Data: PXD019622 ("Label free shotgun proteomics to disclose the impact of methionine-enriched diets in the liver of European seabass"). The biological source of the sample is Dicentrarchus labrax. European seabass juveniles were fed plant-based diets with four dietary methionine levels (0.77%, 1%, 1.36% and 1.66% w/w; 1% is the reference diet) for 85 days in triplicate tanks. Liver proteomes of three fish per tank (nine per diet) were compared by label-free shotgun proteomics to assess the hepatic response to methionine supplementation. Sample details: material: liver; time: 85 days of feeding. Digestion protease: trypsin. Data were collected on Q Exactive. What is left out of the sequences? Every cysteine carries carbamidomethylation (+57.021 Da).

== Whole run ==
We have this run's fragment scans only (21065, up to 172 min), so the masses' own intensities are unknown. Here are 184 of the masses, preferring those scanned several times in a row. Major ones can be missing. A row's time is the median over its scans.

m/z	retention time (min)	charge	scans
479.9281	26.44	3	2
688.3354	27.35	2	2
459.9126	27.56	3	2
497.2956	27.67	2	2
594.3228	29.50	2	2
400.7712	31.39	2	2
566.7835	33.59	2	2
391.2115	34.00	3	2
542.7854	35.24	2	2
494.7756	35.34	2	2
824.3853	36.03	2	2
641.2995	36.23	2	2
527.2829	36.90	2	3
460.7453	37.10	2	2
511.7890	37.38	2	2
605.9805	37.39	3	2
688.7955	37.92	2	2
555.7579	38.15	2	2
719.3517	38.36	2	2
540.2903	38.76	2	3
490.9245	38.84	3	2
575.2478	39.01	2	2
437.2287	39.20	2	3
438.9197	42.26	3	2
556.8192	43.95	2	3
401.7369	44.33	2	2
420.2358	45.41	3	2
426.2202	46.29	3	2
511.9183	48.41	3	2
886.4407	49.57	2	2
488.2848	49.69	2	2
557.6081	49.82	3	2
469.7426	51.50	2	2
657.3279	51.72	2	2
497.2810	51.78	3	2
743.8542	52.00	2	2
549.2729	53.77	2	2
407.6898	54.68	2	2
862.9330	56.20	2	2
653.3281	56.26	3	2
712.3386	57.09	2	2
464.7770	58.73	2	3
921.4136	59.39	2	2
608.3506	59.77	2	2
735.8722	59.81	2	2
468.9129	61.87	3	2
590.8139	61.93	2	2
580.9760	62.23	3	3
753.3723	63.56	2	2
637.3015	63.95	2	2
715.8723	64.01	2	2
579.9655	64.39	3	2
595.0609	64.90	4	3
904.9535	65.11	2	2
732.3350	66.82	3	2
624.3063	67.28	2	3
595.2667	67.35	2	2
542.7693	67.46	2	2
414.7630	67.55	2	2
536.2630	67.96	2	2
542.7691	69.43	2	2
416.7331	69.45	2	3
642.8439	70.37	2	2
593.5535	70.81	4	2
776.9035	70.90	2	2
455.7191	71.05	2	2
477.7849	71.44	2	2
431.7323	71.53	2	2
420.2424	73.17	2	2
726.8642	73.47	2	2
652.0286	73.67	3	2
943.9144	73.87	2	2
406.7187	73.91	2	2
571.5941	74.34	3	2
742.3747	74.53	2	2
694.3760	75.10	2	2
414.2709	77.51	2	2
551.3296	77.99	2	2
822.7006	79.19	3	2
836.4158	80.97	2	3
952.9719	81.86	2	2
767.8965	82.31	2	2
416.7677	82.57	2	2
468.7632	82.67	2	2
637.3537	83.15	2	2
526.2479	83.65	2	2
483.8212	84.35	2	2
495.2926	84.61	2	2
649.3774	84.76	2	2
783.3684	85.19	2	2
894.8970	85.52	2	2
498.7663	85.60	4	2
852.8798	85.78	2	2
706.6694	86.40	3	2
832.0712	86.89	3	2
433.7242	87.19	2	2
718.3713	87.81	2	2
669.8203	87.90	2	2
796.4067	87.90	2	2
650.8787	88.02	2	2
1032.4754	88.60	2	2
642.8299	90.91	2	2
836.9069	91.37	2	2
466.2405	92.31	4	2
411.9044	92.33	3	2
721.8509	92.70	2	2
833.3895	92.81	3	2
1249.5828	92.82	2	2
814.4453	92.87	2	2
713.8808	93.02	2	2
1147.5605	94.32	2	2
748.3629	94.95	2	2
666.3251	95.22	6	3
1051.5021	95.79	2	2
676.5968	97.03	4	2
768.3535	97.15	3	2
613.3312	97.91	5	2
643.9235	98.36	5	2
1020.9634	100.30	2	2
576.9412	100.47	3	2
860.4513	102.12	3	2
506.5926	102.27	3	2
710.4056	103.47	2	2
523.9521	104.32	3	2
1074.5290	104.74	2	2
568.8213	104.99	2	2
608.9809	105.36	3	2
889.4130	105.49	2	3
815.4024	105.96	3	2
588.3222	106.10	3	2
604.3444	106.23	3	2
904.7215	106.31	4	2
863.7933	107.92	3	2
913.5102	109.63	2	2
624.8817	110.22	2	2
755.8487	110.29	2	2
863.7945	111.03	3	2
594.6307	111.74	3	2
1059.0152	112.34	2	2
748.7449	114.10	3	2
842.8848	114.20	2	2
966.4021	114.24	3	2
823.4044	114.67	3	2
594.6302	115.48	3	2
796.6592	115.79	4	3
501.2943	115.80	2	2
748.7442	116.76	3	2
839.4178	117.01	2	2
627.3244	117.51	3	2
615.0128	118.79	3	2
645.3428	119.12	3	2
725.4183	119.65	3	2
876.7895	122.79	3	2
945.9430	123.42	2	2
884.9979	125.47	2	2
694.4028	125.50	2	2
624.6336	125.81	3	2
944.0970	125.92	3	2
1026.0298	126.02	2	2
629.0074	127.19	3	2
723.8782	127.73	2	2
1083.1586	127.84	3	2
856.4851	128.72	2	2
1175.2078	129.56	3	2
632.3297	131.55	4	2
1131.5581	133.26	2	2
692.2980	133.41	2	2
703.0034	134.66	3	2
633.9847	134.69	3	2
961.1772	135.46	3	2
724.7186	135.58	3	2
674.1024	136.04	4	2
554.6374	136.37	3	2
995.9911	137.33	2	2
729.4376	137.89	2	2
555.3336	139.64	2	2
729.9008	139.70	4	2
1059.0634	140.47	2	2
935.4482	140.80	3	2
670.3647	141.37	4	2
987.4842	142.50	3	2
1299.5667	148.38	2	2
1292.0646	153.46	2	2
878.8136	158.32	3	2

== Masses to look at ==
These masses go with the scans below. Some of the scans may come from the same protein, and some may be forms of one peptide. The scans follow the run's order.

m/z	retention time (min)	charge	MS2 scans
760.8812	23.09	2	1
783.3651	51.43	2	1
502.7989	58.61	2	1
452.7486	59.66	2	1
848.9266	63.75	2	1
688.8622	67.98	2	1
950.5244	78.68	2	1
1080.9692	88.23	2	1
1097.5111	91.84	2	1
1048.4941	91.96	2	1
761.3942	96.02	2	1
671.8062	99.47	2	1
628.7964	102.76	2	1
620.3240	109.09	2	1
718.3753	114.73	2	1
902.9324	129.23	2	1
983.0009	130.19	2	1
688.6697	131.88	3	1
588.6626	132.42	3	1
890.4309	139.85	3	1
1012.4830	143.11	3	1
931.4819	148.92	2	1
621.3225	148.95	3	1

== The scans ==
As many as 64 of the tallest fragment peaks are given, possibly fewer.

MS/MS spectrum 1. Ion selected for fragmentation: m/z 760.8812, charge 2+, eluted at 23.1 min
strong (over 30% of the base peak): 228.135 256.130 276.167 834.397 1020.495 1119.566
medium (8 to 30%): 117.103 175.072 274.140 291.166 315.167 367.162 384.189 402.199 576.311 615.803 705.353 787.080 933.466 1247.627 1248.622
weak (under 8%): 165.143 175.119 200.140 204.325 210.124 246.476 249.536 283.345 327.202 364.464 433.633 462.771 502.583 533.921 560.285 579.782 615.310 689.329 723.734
Shortlist:
  SSVQVSVEEGKDTR | confident
Source protein: Bifunctional glutamate/proline--tRNA ligase (eprs1, A0A8C4NRT5)
Interpreted peaks: y1 175.119; y2 276.167; y5 576.311; y6 705.353; y7 834.397; y8 933.466; y9 1020.495; y10 1119.566; y10²⁺ 560.285; y11 1247.627; b2 175.072; b3 274.140; b4 402.199; y11-H2O²⁺ 615.310; y11-NH3²⁺ 615.803; b3-H2O 256.130; b4-H2O 384.189; internal-VQ-CO 200.140; internal-VQ 228.135; internal-SVQ 315.167; internal-VQV 327.202; y11+i 1248.622

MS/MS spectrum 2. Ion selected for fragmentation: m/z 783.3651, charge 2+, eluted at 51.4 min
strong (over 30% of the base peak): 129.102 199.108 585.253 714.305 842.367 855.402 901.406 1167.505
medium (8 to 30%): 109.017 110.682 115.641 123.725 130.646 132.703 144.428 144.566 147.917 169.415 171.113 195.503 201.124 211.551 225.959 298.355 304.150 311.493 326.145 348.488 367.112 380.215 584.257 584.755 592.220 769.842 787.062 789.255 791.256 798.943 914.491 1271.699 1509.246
Shortlist:
  ISPTPNNQYMMGGR | fairly confident
Source protein: Ras GTPase-activating protein 1 (LOC127376648, A0A8C4P136)
Interpreted peaks: y6 714.305; y7 842.367; y10 1167.505; y10²⁺ 584.257; b2 201.124; internal-PNN 326.145; y10²⁺+i 584.755; y10²⁺+2i 585.253

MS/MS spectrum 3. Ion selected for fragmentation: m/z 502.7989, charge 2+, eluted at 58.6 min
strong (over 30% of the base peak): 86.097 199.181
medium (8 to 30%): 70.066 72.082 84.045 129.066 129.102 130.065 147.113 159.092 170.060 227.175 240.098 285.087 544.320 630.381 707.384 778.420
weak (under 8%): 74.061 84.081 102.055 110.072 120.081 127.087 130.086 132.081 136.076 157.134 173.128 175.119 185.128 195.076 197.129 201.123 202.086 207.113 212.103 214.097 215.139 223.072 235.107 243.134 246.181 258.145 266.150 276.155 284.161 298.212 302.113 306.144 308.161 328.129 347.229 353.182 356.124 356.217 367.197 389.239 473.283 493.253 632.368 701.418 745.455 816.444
Shortlist:
  LLAYAANIR | confident
Source protein: Myogenesis-regulating glycosidase (myorg, E6ZG31)
Interpreted peaks: y1 175.119; y4 473.283; y5 544.320; y6 707.384; y7 778.420; b2 227.175; b3 298.212; a2 199.181; internal-LA-CO 157.134; internal-LA 185.128; internal-AY-CO 207.113; internal-AY 235.107; internal-AYA 306.144; imm. L/I 86.097; imm. Y 136.076
Probably mixed in: WDAPSVTVK, 2+, precursor 501.77. Ions: y1 147.113; y2 246.181; b2 302.113; y3 347.229; y6 630.381; y7 701.418; y8 816.444

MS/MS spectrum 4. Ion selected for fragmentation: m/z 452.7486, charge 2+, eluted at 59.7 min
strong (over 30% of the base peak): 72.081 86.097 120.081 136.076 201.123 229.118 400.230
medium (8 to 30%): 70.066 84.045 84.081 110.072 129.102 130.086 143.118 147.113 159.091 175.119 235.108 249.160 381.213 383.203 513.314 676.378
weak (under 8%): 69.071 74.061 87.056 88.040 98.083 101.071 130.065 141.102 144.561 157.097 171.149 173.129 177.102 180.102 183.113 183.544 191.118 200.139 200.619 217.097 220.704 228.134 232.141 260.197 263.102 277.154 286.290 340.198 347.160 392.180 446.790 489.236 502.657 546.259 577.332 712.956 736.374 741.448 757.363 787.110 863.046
Shortlist:
  DIYLPAGR | confident
Source protein: Myogenesis-regulating glycosidase (myorg, E6ZG31)
Interpreted peaks: y1 175.119; y2 232.141; y4 400.230; y4²⁺ 200.619; y5 513.314; y6 676.378; b2 229.118; b3 392.180; y4-NH3 383.203; a1 88.040; a2 201.123; internal-IY-CO 249.160; internal-IY 277.154; imm. P 70.066; imm. L/I 86.097; imm. Y 136.076

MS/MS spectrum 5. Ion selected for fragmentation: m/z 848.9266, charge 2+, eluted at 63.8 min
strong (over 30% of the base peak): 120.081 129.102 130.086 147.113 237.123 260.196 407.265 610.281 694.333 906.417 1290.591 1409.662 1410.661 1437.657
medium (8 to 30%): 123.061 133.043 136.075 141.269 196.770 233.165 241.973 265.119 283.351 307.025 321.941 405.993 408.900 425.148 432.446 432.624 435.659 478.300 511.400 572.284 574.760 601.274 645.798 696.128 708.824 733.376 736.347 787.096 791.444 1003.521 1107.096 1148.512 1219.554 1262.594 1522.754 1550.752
Shortlist:
  TYCIRPDQNAAFLK | confident
Source protein: Nipsnap homolog 3A (NIPSNAP3B, A0A8P4KEW4)
Interpreted peaks: y1 147.113; y2 260.196; y3 407.265; y4 478.300; y7 791.444; y9 1003.521; b2 265.119; b3 425.148; b5 694.333; b7 906.417; b9 1148.512; b9²⁺ 574.760; b10 1219.554; b10²⁺ 610.281; b11 1290.591; b11²⁺ 645.798; b12 1437.657; b13 1550.752; y1-H2O 129.102; y1-NH3 130.086; b10-H2O²⁺ 601.274; a2 237.123; a11 1262.594; a12 1409.662; a13 1522.754; imm. F 120.081; imm. C(cam) 133.043; imm. Y 136.075; a12+i 1410.661

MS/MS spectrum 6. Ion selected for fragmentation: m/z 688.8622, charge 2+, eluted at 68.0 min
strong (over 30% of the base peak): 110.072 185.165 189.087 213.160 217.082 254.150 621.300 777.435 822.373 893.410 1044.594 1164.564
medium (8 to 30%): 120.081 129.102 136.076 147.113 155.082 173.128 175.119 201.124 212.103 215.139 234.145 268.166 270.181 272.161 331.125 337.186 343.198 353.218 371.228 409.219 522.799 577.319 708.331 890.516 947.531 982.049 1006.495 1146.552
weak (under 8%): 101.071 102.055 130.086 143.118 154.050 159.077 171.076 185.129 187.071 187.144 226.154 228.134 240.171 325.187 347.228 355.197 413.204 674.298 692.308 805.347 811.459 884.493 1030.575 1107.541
Shortlist:
  VIGTLANSPDFSR | confident
Source protein: endothelin-converting enzyme 1 (ece2b, A0A8P4KJM0)
Interpreted peaks: y1 175.119; y3 409.219; y5 621.300; y6 708.331; y7 822.373; y8 893.410; y9 1006.495; y10 1107.541; y11 1164.564; b2 213.160; b3 270.181; b4 371.228; y7-NH3 805.347; y11-H2O 1146.552; b4-H2O 353.218; a2 185.165; internal-GT 159.077; internal-LA 185.129; internal-TL-CO 187.144; internal-TL 215.139; internal-IGT-H2O 254.150; internal-IGT 272.161; internal-GTLA 343.198; imm. F 120.081

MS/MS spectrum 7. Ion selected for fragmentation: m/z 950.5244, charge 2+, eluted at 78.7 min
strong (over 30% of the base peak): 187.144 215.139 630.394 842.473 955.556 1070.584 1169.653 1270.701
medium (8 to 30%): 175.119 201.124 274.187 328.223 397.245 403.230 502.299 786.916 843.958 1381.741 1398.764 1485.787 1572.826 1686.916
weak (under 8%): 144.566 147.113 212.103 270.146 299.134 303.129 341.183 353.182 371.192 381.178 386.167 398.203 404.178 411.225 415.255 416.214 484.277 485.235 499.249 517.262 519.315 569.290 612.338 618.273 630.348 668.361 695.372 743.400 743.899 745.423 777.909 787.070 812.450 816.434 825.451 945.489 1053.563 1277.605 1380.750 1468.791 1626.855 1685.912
Shortlist:
  TILSSQTVDIPDKVEVR | confident
Source protein: Large ribosomal subunit protein uL6 (rpl9, A0A8C4IW25)
Interpreted peaks: y1 175.119; y2 274.187; y3 403.230; y4 502.299; y5 630.394; y6 745.423; y7 842.473; y8 955.556; y9 1070.584; y10 1169.653; y11 1270.701; y13 1485.787; y13²⁺ 743.400; y14 1572.826; y14²⁺ 786.916; y15 1685.912; b2 215.139; b3 328.223; b4 415.255; b6 630.348; b9 945.489; b15 1626.855; y7-NH3 825.451; y9-NH3 1053.563; y14-H2O²⁺ 777.909; b4-H2O 397.245; b5-H2O 484.277; b6-H2O 612.338; b8-H2O 812.450; b13-H2O 1380.750; a2 187.144; internal-LS 201.124; internal-SSQ 303.129; internal-PDK 341.183; internal-SSQT 404.178; internal-LSSQ 416.214; internal-PDKVE 569.290; internal-PDKVEV 668.361; y13²⁺+i 743.899; y15+i 1686.916

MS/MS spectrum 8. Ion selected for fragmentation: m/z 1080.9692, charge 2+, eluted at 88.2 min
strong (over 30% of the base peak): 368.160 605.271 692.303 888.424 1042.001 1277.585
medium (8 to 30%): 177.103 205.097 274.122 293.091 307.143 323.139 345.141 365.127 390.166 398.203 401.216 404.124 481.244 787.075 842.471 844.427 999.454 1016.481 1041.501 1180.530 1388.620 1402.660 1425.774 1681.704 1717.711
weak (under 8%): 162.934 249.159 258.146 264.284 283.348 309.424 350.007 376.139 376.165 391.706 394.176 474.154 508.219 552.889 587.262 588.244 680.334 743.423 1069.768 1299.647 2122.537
Shortlist:
  GFYICDQPYEPVSPNSCK | confident
Source protein: Bifunctional glutamate/proline--tRNA ligase (eprs1, A0A8C4NRT5)
Interpreted peaks: y2 307.143; y3 394.176; y4 508.219; y5 605.271; y6 692.303; y8 888.424; y10 1180.530; y11 1277.585; b2 205.097; b3 368.160; b4 481.244; y3-H2O 376.165; y5-H2O 587.262; y5-NH3 588.244; y9-H2O 999.454; y12-NH3 1388.620; a2 177.103; internal-IC 274.122; internal-PYE 390.166; internal-VSPN 398.203; internal-CDQ 404.124

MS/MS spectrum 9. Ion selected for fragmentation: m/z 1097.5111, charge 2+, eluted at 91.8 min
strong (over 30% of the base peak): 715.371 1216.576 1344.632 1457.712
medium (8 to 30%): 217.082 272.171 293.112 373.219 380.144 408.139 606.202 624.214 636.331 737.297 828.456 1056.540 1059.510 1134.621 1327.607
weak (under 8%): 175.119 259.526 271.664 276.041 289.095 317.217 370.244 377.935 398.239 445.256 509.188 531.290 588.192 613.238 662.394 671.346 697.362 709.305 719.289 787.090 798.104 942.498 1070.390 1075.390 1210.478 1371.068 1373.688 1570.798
Shortlist:
  SEYEDILQCNNLPSSATPR | confident
Source protein: Zgc:152830 (zgc:152830, A0A8C4IL49)
Interpreted peaks: y1 175.119; y2 272.171; y3 373.219; y5 531.290; y7 715.371; y8 828.456; y9 942.498; y10 1056.540; y11 1216.576; y12 1344.632; y13 1457.712; y14 1570.798; b2 217.082; b3 380.144; b4 509.188; b5 624.214; b6 737.297; y7-H2O 697.362; y12-NH3 1327.607; b5-H2O 606.202; b6-H2O 719.289; a6 709.305; internal-QC 289.095; internal-EY 293.112; internal-YED 408.139

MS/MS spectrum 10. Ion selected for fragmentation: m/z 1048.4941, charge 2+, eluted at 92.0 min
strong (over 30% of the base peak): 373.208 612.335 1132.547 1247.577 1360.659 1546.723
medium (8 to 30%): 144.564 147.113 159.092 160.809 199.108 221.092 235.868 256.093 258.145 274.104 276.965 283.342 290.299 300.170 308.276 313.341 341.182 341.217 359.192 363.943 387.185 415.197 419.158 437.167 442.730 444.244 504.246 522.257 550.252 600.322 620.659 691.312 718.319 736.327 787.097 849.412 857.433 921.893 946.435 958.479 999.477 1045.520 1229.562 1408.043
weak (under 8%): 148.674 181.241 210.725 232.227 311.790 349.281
Shortlist:
  YGTDLWIDSSTGSTPAAPEK | confident
Source protein: ADP-ribosylation factor GTPase-activating protein 2 (arfgap2, A0A8C4EQ07)
Interpreted peaks: y1 147.113; y3 373.208; y4 444.244; y6 612.335; y9 857.433; y10 958.479; y11 1045.520; y12 1132.547; y13 1247.577; y14 1360.659; y15 1546.723; b2 221.092; b4 437.167; b5 550.252; b6 736.327; b7 849.412; y2-H2O 258.145; y13-H2O 1229.562; b4-H2O 419.158; b6-H2O 718.319; b8-H2O 946.435; a5 522.257; internal-TP 199.108; internal-GTD-H2O 256.093; internal-GTD 274.104; internal-LW 300.170; internal-TPAA 341.182; internal-GTDL 387.185; internal-DLW 415.197; imm. W 159.092

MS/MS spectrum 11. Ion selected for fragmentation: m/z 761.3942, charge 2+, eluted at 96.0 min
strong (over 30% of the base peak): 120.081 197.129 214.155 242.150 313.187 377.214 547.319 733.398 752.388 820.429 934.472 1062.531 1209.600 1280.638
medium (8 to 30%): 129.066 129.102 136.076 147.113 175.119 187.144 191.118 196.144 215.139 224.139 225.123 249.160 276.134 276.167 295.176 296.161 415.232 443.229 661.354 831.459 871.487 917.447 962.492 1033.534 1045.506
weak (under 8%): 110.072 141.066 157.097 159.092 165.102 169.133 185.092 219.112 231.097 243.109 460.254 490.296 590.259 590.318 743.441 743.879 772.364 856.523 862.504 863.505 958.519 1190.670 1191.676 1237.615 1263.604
Shortlist:
  QLAFQNSWGITTR | confident
Source protein: Bifunctional glutamate/proline--tRNA ligase (eprs1, A0A8C4NRT5)
Interpreted peaks: y1 175.119; y2 276.167; y3 377.214; y4 490.296; y5 547.319; y6 733.398; y7 820.429; y8 934.472; y9 1062.531; y10 1209.600; y11 1280.638; b2 242.150; b3 313.187; b4 460.254; y8-NH3 917.447; y9-NH3 1045.506; y11-NH3 1263.604; b2-H2O 224.139; b2-NH3 225.123; b3-H2O 295.176; b3-NH3 296.161; b4-NH3 443.229; b7-NH3 772.364; a2 214.155; precursor-H2O²⁺ 752.388; internal-IT-CO 187.144; internal-AF-CO 191.118; internal-IT-H2O 197.129; internal-IT 215.139; internal-AF 219.112; internal-QN 243.109; internal-FQ 276.134; imm. F 120.081; imm. W 159.092

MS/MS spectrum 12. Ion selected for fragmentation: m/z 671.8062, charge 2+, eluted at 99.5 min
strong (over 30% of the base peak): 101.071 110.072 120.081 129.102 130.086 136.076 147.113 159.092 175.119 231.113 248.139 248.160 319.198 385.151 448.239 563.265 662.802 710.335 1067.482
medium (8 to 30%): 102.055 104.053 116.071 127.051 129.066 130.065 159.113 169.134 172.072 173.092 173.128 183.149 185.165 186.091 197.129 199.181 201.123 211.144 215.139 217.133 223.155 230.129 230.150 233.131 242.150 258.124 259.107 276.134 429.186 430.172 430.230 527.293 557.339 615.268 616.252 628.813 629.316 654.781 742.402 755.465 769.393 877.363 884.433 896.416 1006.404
Shortlist:
  QFGNWFDEATK | confident
Source protein: pyridoxal 5'-phosphate synthase (PNPO, E6ZI20)
Interpreted peaks: y1 147.113; y2 248.160; y3 319.198; y4 448.239; y5 563.265; y6 710.335; y7 896.416; y9 1067.482; b2 276.134; y1-H2O 129.102; y1-NH3 130.086; y2-H2O 230.150; y4-H2O 430.230; b2-H2O 258.124; b2-NH3 259.107; b4-H2O 429.186; b4-NH3 430.172; b5-H2O 615.268; b5-NH3 616.252; b7-H2O 877.363; b8-H2O 1006.404; a1 101.071; a2 248.139; precursor-H2O²⁺ 662.802; internal-GN 172.072; internal-AT 173.092; imm. E 102.055; imm. F 120.081; imm. W 159.092

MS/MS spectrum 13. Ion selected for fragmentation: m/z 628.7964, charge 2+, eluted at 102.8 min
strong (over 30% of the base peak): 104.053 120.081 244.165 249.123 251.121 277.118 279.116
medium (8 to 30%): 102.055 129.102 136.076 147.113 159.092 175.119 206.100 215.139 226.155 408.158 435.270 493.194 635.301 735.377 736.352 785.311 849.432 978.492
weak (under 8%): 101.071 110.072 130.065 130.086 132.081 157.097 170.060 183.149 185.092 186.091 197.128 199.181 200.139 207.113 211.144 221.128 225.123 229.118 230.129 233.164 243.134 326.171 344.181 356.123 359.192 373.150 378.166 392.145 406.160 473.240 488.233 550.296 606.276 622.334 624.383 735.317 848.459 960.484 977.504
Shortlist:
  MFEITFEDPK | confident
Source protein: Bifunctional glutamate/proline--tRNA ligase (eprs1, A0A8C4NRT5)
Interpreted peaks: y1 147.113; y2 244.165; y3 359.192; y4 488.233; y5 635.301; y6 736.352; y7 849.432; b2 279.116; b3 408.158; y1-H2O 129.102; y1-NH3 130.086; y2-H2O 226.155; a2 251.121; internal-IT-H2O 197.128; internal-IT 215.139; internal-TF-CO 221.128; internal-EI-H2O 225.123; internal-EI 243.134; internal-TF 249.123; internal-EIT-H2O 326.171; internal-EIT 344.181; internal-TFE 378.166; internal-FED 392.145; internal-TFED 493.194; imm. E 102.055; imm. M 104.053; imm. F 120.081
Probably mixed in: FEELNADLFR, 2+, precursor 627.31. Ions: y1 175.119; b2 277.118; b3 406.160; y3 435.270; y4 550.296; y6 735.377; y7 848.459; y8 977.504

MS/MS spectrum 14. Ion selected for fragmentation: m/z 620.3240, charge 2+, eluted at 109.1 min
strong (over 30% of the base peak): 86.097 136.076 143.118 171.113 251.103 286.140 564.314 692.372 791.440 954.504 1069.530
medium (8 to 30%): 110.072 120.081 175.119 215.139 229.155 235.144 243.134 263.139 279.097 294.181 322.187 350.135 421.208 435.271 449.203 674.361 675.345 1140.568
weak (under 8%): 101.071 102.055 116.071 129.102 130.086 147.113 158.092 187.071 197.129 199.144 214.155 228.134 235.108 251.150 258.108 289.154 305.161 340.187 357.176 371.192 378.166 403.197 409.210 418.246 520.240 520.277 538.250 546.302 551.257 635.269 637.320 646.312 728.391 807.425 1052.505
Shortlist:
  VADYVQELFR | confident
Source protein: Zgc:152830 (zgc:152830, A0A8C4IL49)
Interpreted peaks: y1 175.119; y2 322.187; y3 435.271; y4 564.314; y5 692.372; y6 791.440; y7 954.504; y8 1069.530; y9 1140.568; b2 171.113; b3 286.140; b4 449.203; y1-NH3 158.092; y2-NH3 305.161; y3-NH3 418.246; y4-H2O 546.302; y5-H2O 674.361; y5-NH3 675.345; y8-NH3 1052.505; a2 143.118; a4 421.208; internal-AD 187.071; internal-EL-CO 215.139; internal-VQ 228.134; internal-YV-CO 235.144; internal-EL 243.134; internal-DY-CO 251.103; internal-QE 258.108; internal-YV 263.139; internal-DY 279.097; internal-ADY 350.135; internal-VQE 357.176; internal-QEL 371.192; internal-DYV 378.166; internal-YVQE 520.240; imm. L/I 86.097; imm. Q 101.071; imm. E 102.055; imm. F 120.081; imm. Y 136.076

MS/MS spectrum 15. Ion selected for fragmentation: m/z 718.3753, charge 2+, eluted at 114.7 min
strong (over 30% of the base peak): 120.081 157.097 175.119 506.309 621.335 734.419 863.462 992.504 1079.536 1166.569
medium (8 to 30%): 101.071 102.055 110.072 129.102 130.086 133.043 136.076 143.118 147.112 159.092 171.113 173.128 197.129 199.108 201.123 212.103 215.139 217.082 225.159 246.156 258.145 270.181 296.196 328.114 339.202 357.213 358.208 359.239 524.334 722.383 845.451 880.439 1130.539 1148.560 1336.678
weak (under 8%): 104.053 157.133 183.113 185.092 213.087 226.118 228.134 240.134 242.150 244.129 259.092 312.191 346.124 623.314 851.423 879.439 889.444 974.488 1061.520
Shortlist:
  VGLSSEELDFLAR | confident
Source protein: Zgc:136858 (A0A8P4K9H6)
Interpreted peaks: y1 175.119; y2 246.156; y3 359.239; y4 506.309; y5 621.335; y6 734.419; y7 863.462; y8 992.504; y9 1079.536; y10 1166.569; y12 1336.678; b2 157.097; b3 270.181; b4 357.213; y7-H2O 845.451; y8-H2O 974.488; y9-H2O 1061.520; y10-H2O 1148.560; b4-H2O 339.202; a2 129.102; internal-GL-CO 143.118; internal-GL 171.113; internal-LS-CO 173.128; internal-LS-H2O 183.113; internal-LS 201.123; internal-SE 217.082; internal-GLS-H2O 240.134; internal-GLS 258.145; internal-EE 259.092; internal-SEE-H2O 328.114; internal-SEE 346.124; imm. E 102.055; imm. F 120.081

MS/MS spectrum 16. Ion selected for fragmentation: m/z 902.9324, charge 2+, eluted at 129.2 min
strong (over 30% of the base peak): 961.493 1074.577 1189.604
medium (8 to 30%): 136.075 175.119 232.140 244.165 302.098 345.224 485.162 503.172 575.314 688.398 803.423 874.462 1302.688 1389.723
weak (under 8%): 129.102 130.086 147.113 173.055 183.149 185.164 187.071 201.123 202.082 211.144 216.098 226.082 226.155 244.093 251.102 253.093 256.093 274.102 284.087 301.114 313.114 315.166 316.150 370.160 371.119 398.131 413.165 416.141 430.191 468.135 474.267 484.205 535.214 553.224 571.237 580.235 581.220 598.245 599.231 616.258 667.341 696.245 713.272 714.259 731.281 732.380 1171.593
Shortlist:
  DGENSLDISADLTELGR | confident
Source protein: Zgc:136858 (A0A8P4K9H6)
Interpreted peaks: y1 175.119; y2 232.140; y3 345.224; y4 474.267; y5 575.314; y6 688.398; y7 803.423; y8 874.462; y9 961.493; y10 1074.577; y11 1189.604; y12 1302.688; y13 1389.723; b2 173.055; b3 302.098; b4 416.141; b5 503.172; b6 616.258; b7 731.281; y11-H2O 1171.593; b3-H2O 284.087; b4-H2O 398.131; b5-H2O 485.162; b6-H2O 598.245; b6-NH3 599.231; b7-H2O 713.272; b7-NH3 714.259; a3 274.102; internal-GE 187.071; internal-SL 201.123; internal-NS 202.082; internal-EN-CO 216.098; internal-EN-H2O 226.082; internal-EN 244.093; internal-GEN 301.114; internal-NSL 315.166; internal-SLD 316.150; internal-NSLD 430.191

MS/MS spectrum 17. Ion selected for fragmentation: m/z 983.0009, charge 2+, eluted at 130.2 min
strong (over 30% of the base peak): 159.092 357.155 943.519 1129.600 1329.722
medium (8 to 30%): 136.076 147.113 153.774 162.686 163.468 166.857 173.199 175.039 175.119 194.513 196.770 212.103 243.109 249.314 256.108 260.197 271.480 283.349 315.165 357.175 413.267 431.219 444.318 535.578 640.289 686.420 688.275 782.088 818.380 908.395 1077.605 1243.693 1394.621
Shortlist:
  WSTFNSIWEQNQALLK | fairly confident
Source protein: endothelin-converting enzyme 1 (ece2b, A0A8P4KJM0)
Interpreted peaks: y1 147.113; y2 260.197; y4 444.318; y6 686.420; y8 943.519; y9 1129.600; y11 1329.722; b2-H2O 256.108; b3-H2O 357.155; b7-H2O 818.380; internal-QN 243.109; internal-NSI 315.165; imm. W 159.092

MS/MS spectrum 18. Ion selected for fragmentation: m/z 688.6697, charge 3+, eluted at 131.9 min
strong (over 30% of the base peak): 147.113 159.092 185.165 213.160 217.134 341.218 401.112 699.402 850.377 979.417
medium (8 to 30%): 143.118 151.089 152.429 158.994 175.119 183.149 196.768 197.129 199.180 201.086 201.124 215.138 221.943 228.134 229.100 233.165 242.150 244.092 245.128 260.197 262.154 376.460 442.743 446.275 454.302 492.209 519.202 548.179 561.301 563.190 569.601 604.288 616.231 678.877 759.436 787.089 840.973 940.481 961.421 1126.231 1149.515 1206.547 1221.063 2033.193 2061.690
Shortlist:
  IVQIPFCGGIECEDWIK | confident
Source protein: Bifunctional glutamate/proline--tRNA ligase (eprs1, A0A8C4NRT5)
Interpreted peaks: y1 147.113; y2 260.197; y3 446.275; y4 561.301; y6 850.377; y7 979.417; y9 1149.515; y10 1206.547; b2 213.160; b3 341.218; b4 454.302; a2 185.165; internal-PF-CO 217.134; internal-VQ 228.134; internal-QI 242.150; internal-PF 245.128; internal-PFCGG 519.202; imm. W 159.092

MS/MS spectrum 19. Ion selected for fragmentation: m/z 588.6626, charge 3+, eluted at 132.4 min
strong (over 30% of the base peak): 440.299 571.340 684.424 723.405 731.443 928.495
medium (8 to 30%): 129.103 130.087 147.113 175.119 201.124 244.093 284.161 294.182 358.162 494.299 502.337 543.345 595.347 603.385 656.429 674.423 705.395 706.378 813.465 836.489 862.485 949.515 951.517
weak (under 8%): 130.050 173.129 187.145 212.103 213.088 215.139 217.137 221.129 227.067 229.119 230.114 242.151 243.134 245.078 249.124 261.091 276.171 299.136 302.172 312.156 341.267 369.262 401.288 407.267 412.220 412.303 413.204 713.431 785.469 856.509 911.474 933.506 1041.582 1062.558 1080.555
Shortlist:
  RLVAMLEDIQTSLFK | confident
Source protein: Bifunctional glutamate/proline--tRNA ligase (eprs1, A0A8C4NRT5)
Interpreted peaks: y1 147.113; y2 294.182; y3 407.267; y4 494.299; y5 595.347; y6 723.405; y7 836.489; y8 951.517; y9 1080.555; b3 369.262; b4 440.299; b5 571.340; b6 684.424; b7 813.465; b8 928.495; b9 1041.582; y1-H2O 129.103; y1-NH3 130.087; y2-H2O 276.171; y6-H2O 705.395; y6-NH3 706.378; y8-H2O 933.506; y9-H2O 1062.558; b8-NH3 911.474; a3 341.267; a4 412.303; a5 543.345; a6 656.429; a7 785.469; internal-SL-CO 173.129; internal-SL 201.124; internal-QT-H2O 212.103; internal-LE-CO 215.139; internal-ED-H2O 227.067; internal-DI 229.119; internal-QT 230.114; internal-IQ 242.151; internal-LE 243.134; internal-ED 245.078; internal-TSL-H2O 284.161; internal-TSL 302.172; internal-LED 358.162

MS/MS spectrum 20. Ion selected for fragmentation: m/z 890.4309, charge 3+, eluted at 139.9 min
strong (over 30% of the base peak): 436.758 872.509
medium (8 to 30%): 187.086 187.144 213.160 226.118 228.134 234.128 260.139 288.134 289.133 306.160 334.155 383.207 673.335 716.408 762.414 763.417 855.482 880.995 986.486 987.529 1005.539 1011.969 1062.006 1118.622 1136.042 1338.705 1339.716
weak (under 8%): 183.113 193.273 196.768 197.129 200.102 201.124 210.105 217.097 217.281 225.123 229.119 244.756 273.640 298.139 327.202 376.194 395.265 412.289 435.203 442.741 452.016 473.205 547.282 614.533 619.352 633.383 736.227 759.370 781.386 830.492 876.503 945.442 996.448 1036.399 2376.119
Shortlist:
  LTWFVDQGYVDGWDDPRFPTVR | tentative
Source protein: Bifunctional glutamate/proline--tRNA ligase (eprs1, A0A8C4NRT5), if the peptide is right
Interpreted peaks: y5 619.352; y7 872.509; y7²⁺ 436.758; y8 987.529; y11²⁺ 673.335; y17²⁺ 1011.969; y4-NH3²⁺ 228.134; y7-NH3 855.482; y16-H2O²⁺ 945.442; b2-H2O 197.129; b3-H2O 383.207; a2 187.144; internal-TWF 435.203

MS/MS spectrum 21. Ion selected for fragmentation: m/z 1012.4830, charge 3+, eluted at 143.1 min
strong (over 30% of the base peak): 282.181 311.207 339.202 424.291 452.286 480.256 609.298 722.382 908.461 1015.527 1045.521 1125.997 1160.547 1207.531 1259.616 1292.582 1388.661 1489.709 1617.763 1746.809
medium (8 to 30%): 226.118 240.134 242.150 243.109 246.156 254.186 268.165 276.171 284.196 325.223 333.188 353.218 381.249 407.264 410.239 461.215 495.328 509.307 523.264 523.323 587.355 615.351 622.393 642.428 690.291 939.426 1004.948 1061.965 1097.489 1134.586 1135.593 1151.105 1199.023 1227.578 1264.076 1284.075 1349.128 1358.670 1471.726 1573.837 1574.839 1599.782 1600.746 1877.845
Shortlist:
  VAPALGLYGANMMEQTEVDHWLEFSAR | confident
Source protein: Bifunctional glutamate/proline--tRNA ligase (eprs1, A0A8C4NRT5)
Interpreted peaks: y2 246.156; y3 333.188; y4 480.256; y5 609.298; y6 722.382; y7 908.461; y8 1045.521; y8²⁺ 523.264; y9 1160.547; y10 1259.616; y11 1388.661; y12 1489.709; y13 1617.763; y14 1746.809; y15 1877.845; y15²⁺ 939.426; y16²⁺ 1004.948; y17²⁺ 1061.965; y18²⁺ 1097.489; y19²⁺ 1125.997; y20²⁺ 1207.531; y21²⁺ 1264.076; y22²⁺ 1292.582; y23²⁺ 1349.128; b3 268.165; b4 339.202; b5 452.286; b6 509.307; b7 622.393; y13-NH3 1600.746; y20-NH3²⁺ 1199.023; y22-NH3²⁺ 1284.075; a4 311.207; a5 424.291; internal-APA 240.134; internal-ALG 242.150; internal-GAN 243.109; internal-PAL 282.181; internal-LGL 284.196; internal-APAL 353.218; internal-PALGLY 615.351

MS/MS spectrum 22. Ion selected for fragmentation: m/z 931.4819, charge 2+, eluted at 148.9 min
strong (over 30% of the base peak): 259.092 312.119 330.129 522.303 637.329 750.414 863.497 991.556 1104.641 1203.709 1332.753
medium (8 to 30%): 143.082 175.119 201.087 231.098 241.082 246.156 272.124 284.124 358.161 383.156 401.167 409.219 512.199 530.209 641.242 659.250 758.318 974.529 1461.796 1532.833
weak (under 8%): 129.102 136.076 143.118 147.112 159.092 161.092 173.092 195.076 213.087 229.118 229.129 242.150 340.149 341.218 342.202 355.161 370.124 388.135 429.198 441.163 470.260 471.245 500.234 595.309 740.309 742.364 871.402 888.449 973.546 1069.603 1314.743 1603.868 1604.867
Shortlist:
  EEAAEEVLQILDLYAR | confident
Source protein: Bifunctional glutamate/proline--tRNA ligase (eprs1, A0A8C4NRT5)
Interpreted peaks: y1 175.119; y2 246.156; y3 409.219; y4 522.303; y5 637.329; y6 750.414; y7 863.497; y8 991.556; y9 1104.641; y10 1203.709; y11 1332.753; y12 1461.796; y13 1532.833; y14 1603.868; b2 259.092; b3 330.129; b4 401.167; b5 530.209; b6 659.250; b7 758.318; b8 871.402; y2-NH3 229.129; y8-H2O 973.546; y8-NH3 974.529; y11-H2O 1314.743; b2-H2O 241.082; b3-H2O 312.119; b4-H2O 383.156; b5-H2O 512.199; b6-H2O 641.242; b7-H2O 740.309; a2 231.098; internal-AA 143.082; internal-EA-CO 173.092; internal-EA 201.087; internal-EV 229.118; internal-LQ 242.150; internal-EAA 272.124; internal-EEV-H2O 340.149; internal-VLQ 341.218; internal-EVL 342.202; internal-EEV 358.161; internal-AEEV 429.198; internal-EVLQ 470.260; internal-EEVL 471.245; imm. Y 136.076; y14+i 1604.867

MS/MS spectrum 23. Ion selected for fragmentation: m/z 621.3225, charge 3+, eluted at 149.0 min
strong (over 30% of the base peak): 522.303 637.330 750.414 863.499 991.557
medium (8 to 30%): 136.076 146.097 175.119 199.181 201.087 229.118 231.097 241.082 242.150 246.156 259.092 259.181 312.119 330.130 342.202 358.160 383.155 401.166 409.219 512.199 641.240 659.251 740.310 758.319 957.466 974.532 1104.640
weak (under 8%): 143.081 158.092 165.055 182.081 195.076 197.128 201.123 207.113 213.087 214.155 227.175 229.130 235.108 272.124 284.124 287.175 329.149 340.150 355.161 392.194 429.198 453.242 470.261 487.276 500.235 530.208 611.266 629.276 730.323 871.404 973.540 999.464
Same neutral mass as scan 22, in a different charge state and at about the same time. Shared peaks include that scan's y2, y3, y4, y5, y6, y7, y8 and y9.
Shortlist:
  EEAAEEVLQILDLYAR | confident
Source protein: Bifunctional glutamate/proline--tRNA ligase (eprs1, A0A8C4NRT5)
Interpreted peaks: y1 175.119; y2 246.156; y3 409.219; y4 522.303; y5 637.330; y6 750.414; y7 863.499; y8 991.557; y9 1104.640; b2 259.092; b3 330.130; b4 401.166; b5 530.208; b6 659.251; b7 758.319; b8 871.404; b9 999.464; y1-NH3 158.092; y2-NH3 229.130; y3-NH3 392.194; y8-H2O 973.540; y8-NH3 974.532; y8-H2O²⁺ 487.276; b2-H2O 241.082; b3-H2O 312.119; b4-H2O 383.155; b5-H2O 512.199; b6-H2O 641.240; b7-H2O 740.310; a2 231.097; a7 730.323; internal-AA 143.081; internal-IL-CO 199.181; internal-EA 201.087; internal-EV-CO 201.123; internal-YA-CO 207.113; internal-LQ-CO 214.155; internal-IL 227.175; internal-EV 229.118; internal-YA 235.108; internal-LQ 242.150; internal-EAA 272.124; internal-EEV-H2O 340.150; internal-EVL 342.202; internal-EEV 358.160; internal-AEEV 429.198; internal-EVLQ 470.261; imm. Y 136.076

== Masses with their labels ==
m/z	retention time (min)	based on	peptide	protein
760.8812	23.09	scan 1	SSVQVSVEEGKDTR	eprs1
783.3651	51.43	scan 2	ISPTPNNQYMMGGR	Ras GTPase-activating protein 1 (A0A8C4P136)
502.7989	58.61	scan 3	LLAYAANIR	myorg
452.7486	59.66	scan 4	DIYLPAGR	myorg
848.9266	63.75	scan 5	TYCIRPDQNAAFLK	NIPSNAP3B
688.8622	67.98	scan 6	VIGTLANSPDFSR	ece2b
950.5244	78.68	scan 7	TILSSQTVDIPDKVEVR	rpl9
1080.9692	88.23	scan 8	GFYICDQPYEPVSPNSCK	eprs1
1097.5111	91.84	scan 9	SEYEDILQCNNLPSSATPR	Zgc:152830 (A0A8C4IL49)
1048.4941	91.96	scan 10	YGTDLWIDSSTGSTPAAPEK	arfgap2
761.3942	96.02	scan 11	QLAFQNSWGITTR	eprs1
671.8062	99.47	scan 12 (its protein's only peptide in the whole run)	QFGNWFDEATK	PNPO (rests on one peptide)
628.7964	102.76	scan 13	MFEITFEDPK	eprs1
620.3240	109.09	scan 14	VADYVQELFR	Zgc:152830 (A0A8C4IL49)
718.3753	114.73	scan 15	VGLSSEELDFLAR	Zgc:136858 (A0A8P4K9H6)
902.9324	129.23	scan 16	DGENSLDISADLTELGR	Zgc:136858 (A0A8P4K9H6)
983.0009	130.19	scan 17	WSTFNSIWEQNQALLK	ece2b
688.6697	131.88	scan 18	IVQIPFCGGIECEDWIK	eprs1
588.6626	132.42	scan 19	RLVAMLEDIQTSLFK	eprs1
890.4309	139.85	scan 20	LTWFVDQGYVDGWDDPRFPTVR (uncertain)	eprs1, if the peptide is right
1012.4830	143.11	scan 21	VAPALGLYGANMMEQTEVDHWLEFSAR	eprs1
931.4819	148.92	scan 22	EEAAEEVLQILDLYAR	eprs1
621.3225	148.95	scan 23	EEAAEEVLQILDLYAR	eprs1

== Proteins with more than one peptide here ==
- Scans 1, 8, 11, 13, 18, 19, 21, 22 and 23: 8 peptides of Bifunctional glutamate/proline--tRNA ligase (eprs1, A0A8C4NRT5). These scans cover residues 25-38, 60-86, 681-698, 1355-1370, 1426-1435, 1441-1453, 1575-1589 and 1617-1633 of its 1687 residues. Scan 20 may belong here too.
- Scans 3 and 4: 2 peptides of Myogenesis-regulating glycosidase (myorg, E6ZG31). These scans cover residues 302-310 and 644-651 of its 684 residues.
- Scans 6 and 17: 2 peptides of endothelin-converting enzyme 1 (ece2b, A0A8P4KJM0). These scans cover residues 139-154 and 732-744 of its 763 residues.
- Scans 9 and 14: 2 peptides of Zgc:152830 (zgc:152830, A0A8C4IL49). These scans cover residues 196-205 and 437-455 of its 517 residues.
- Scans 15 and 16: 2 peptides of Zgc:136858 (A0A8P4K9H6). These scans cover residues 193-205 and 257-273 of its 801 residues.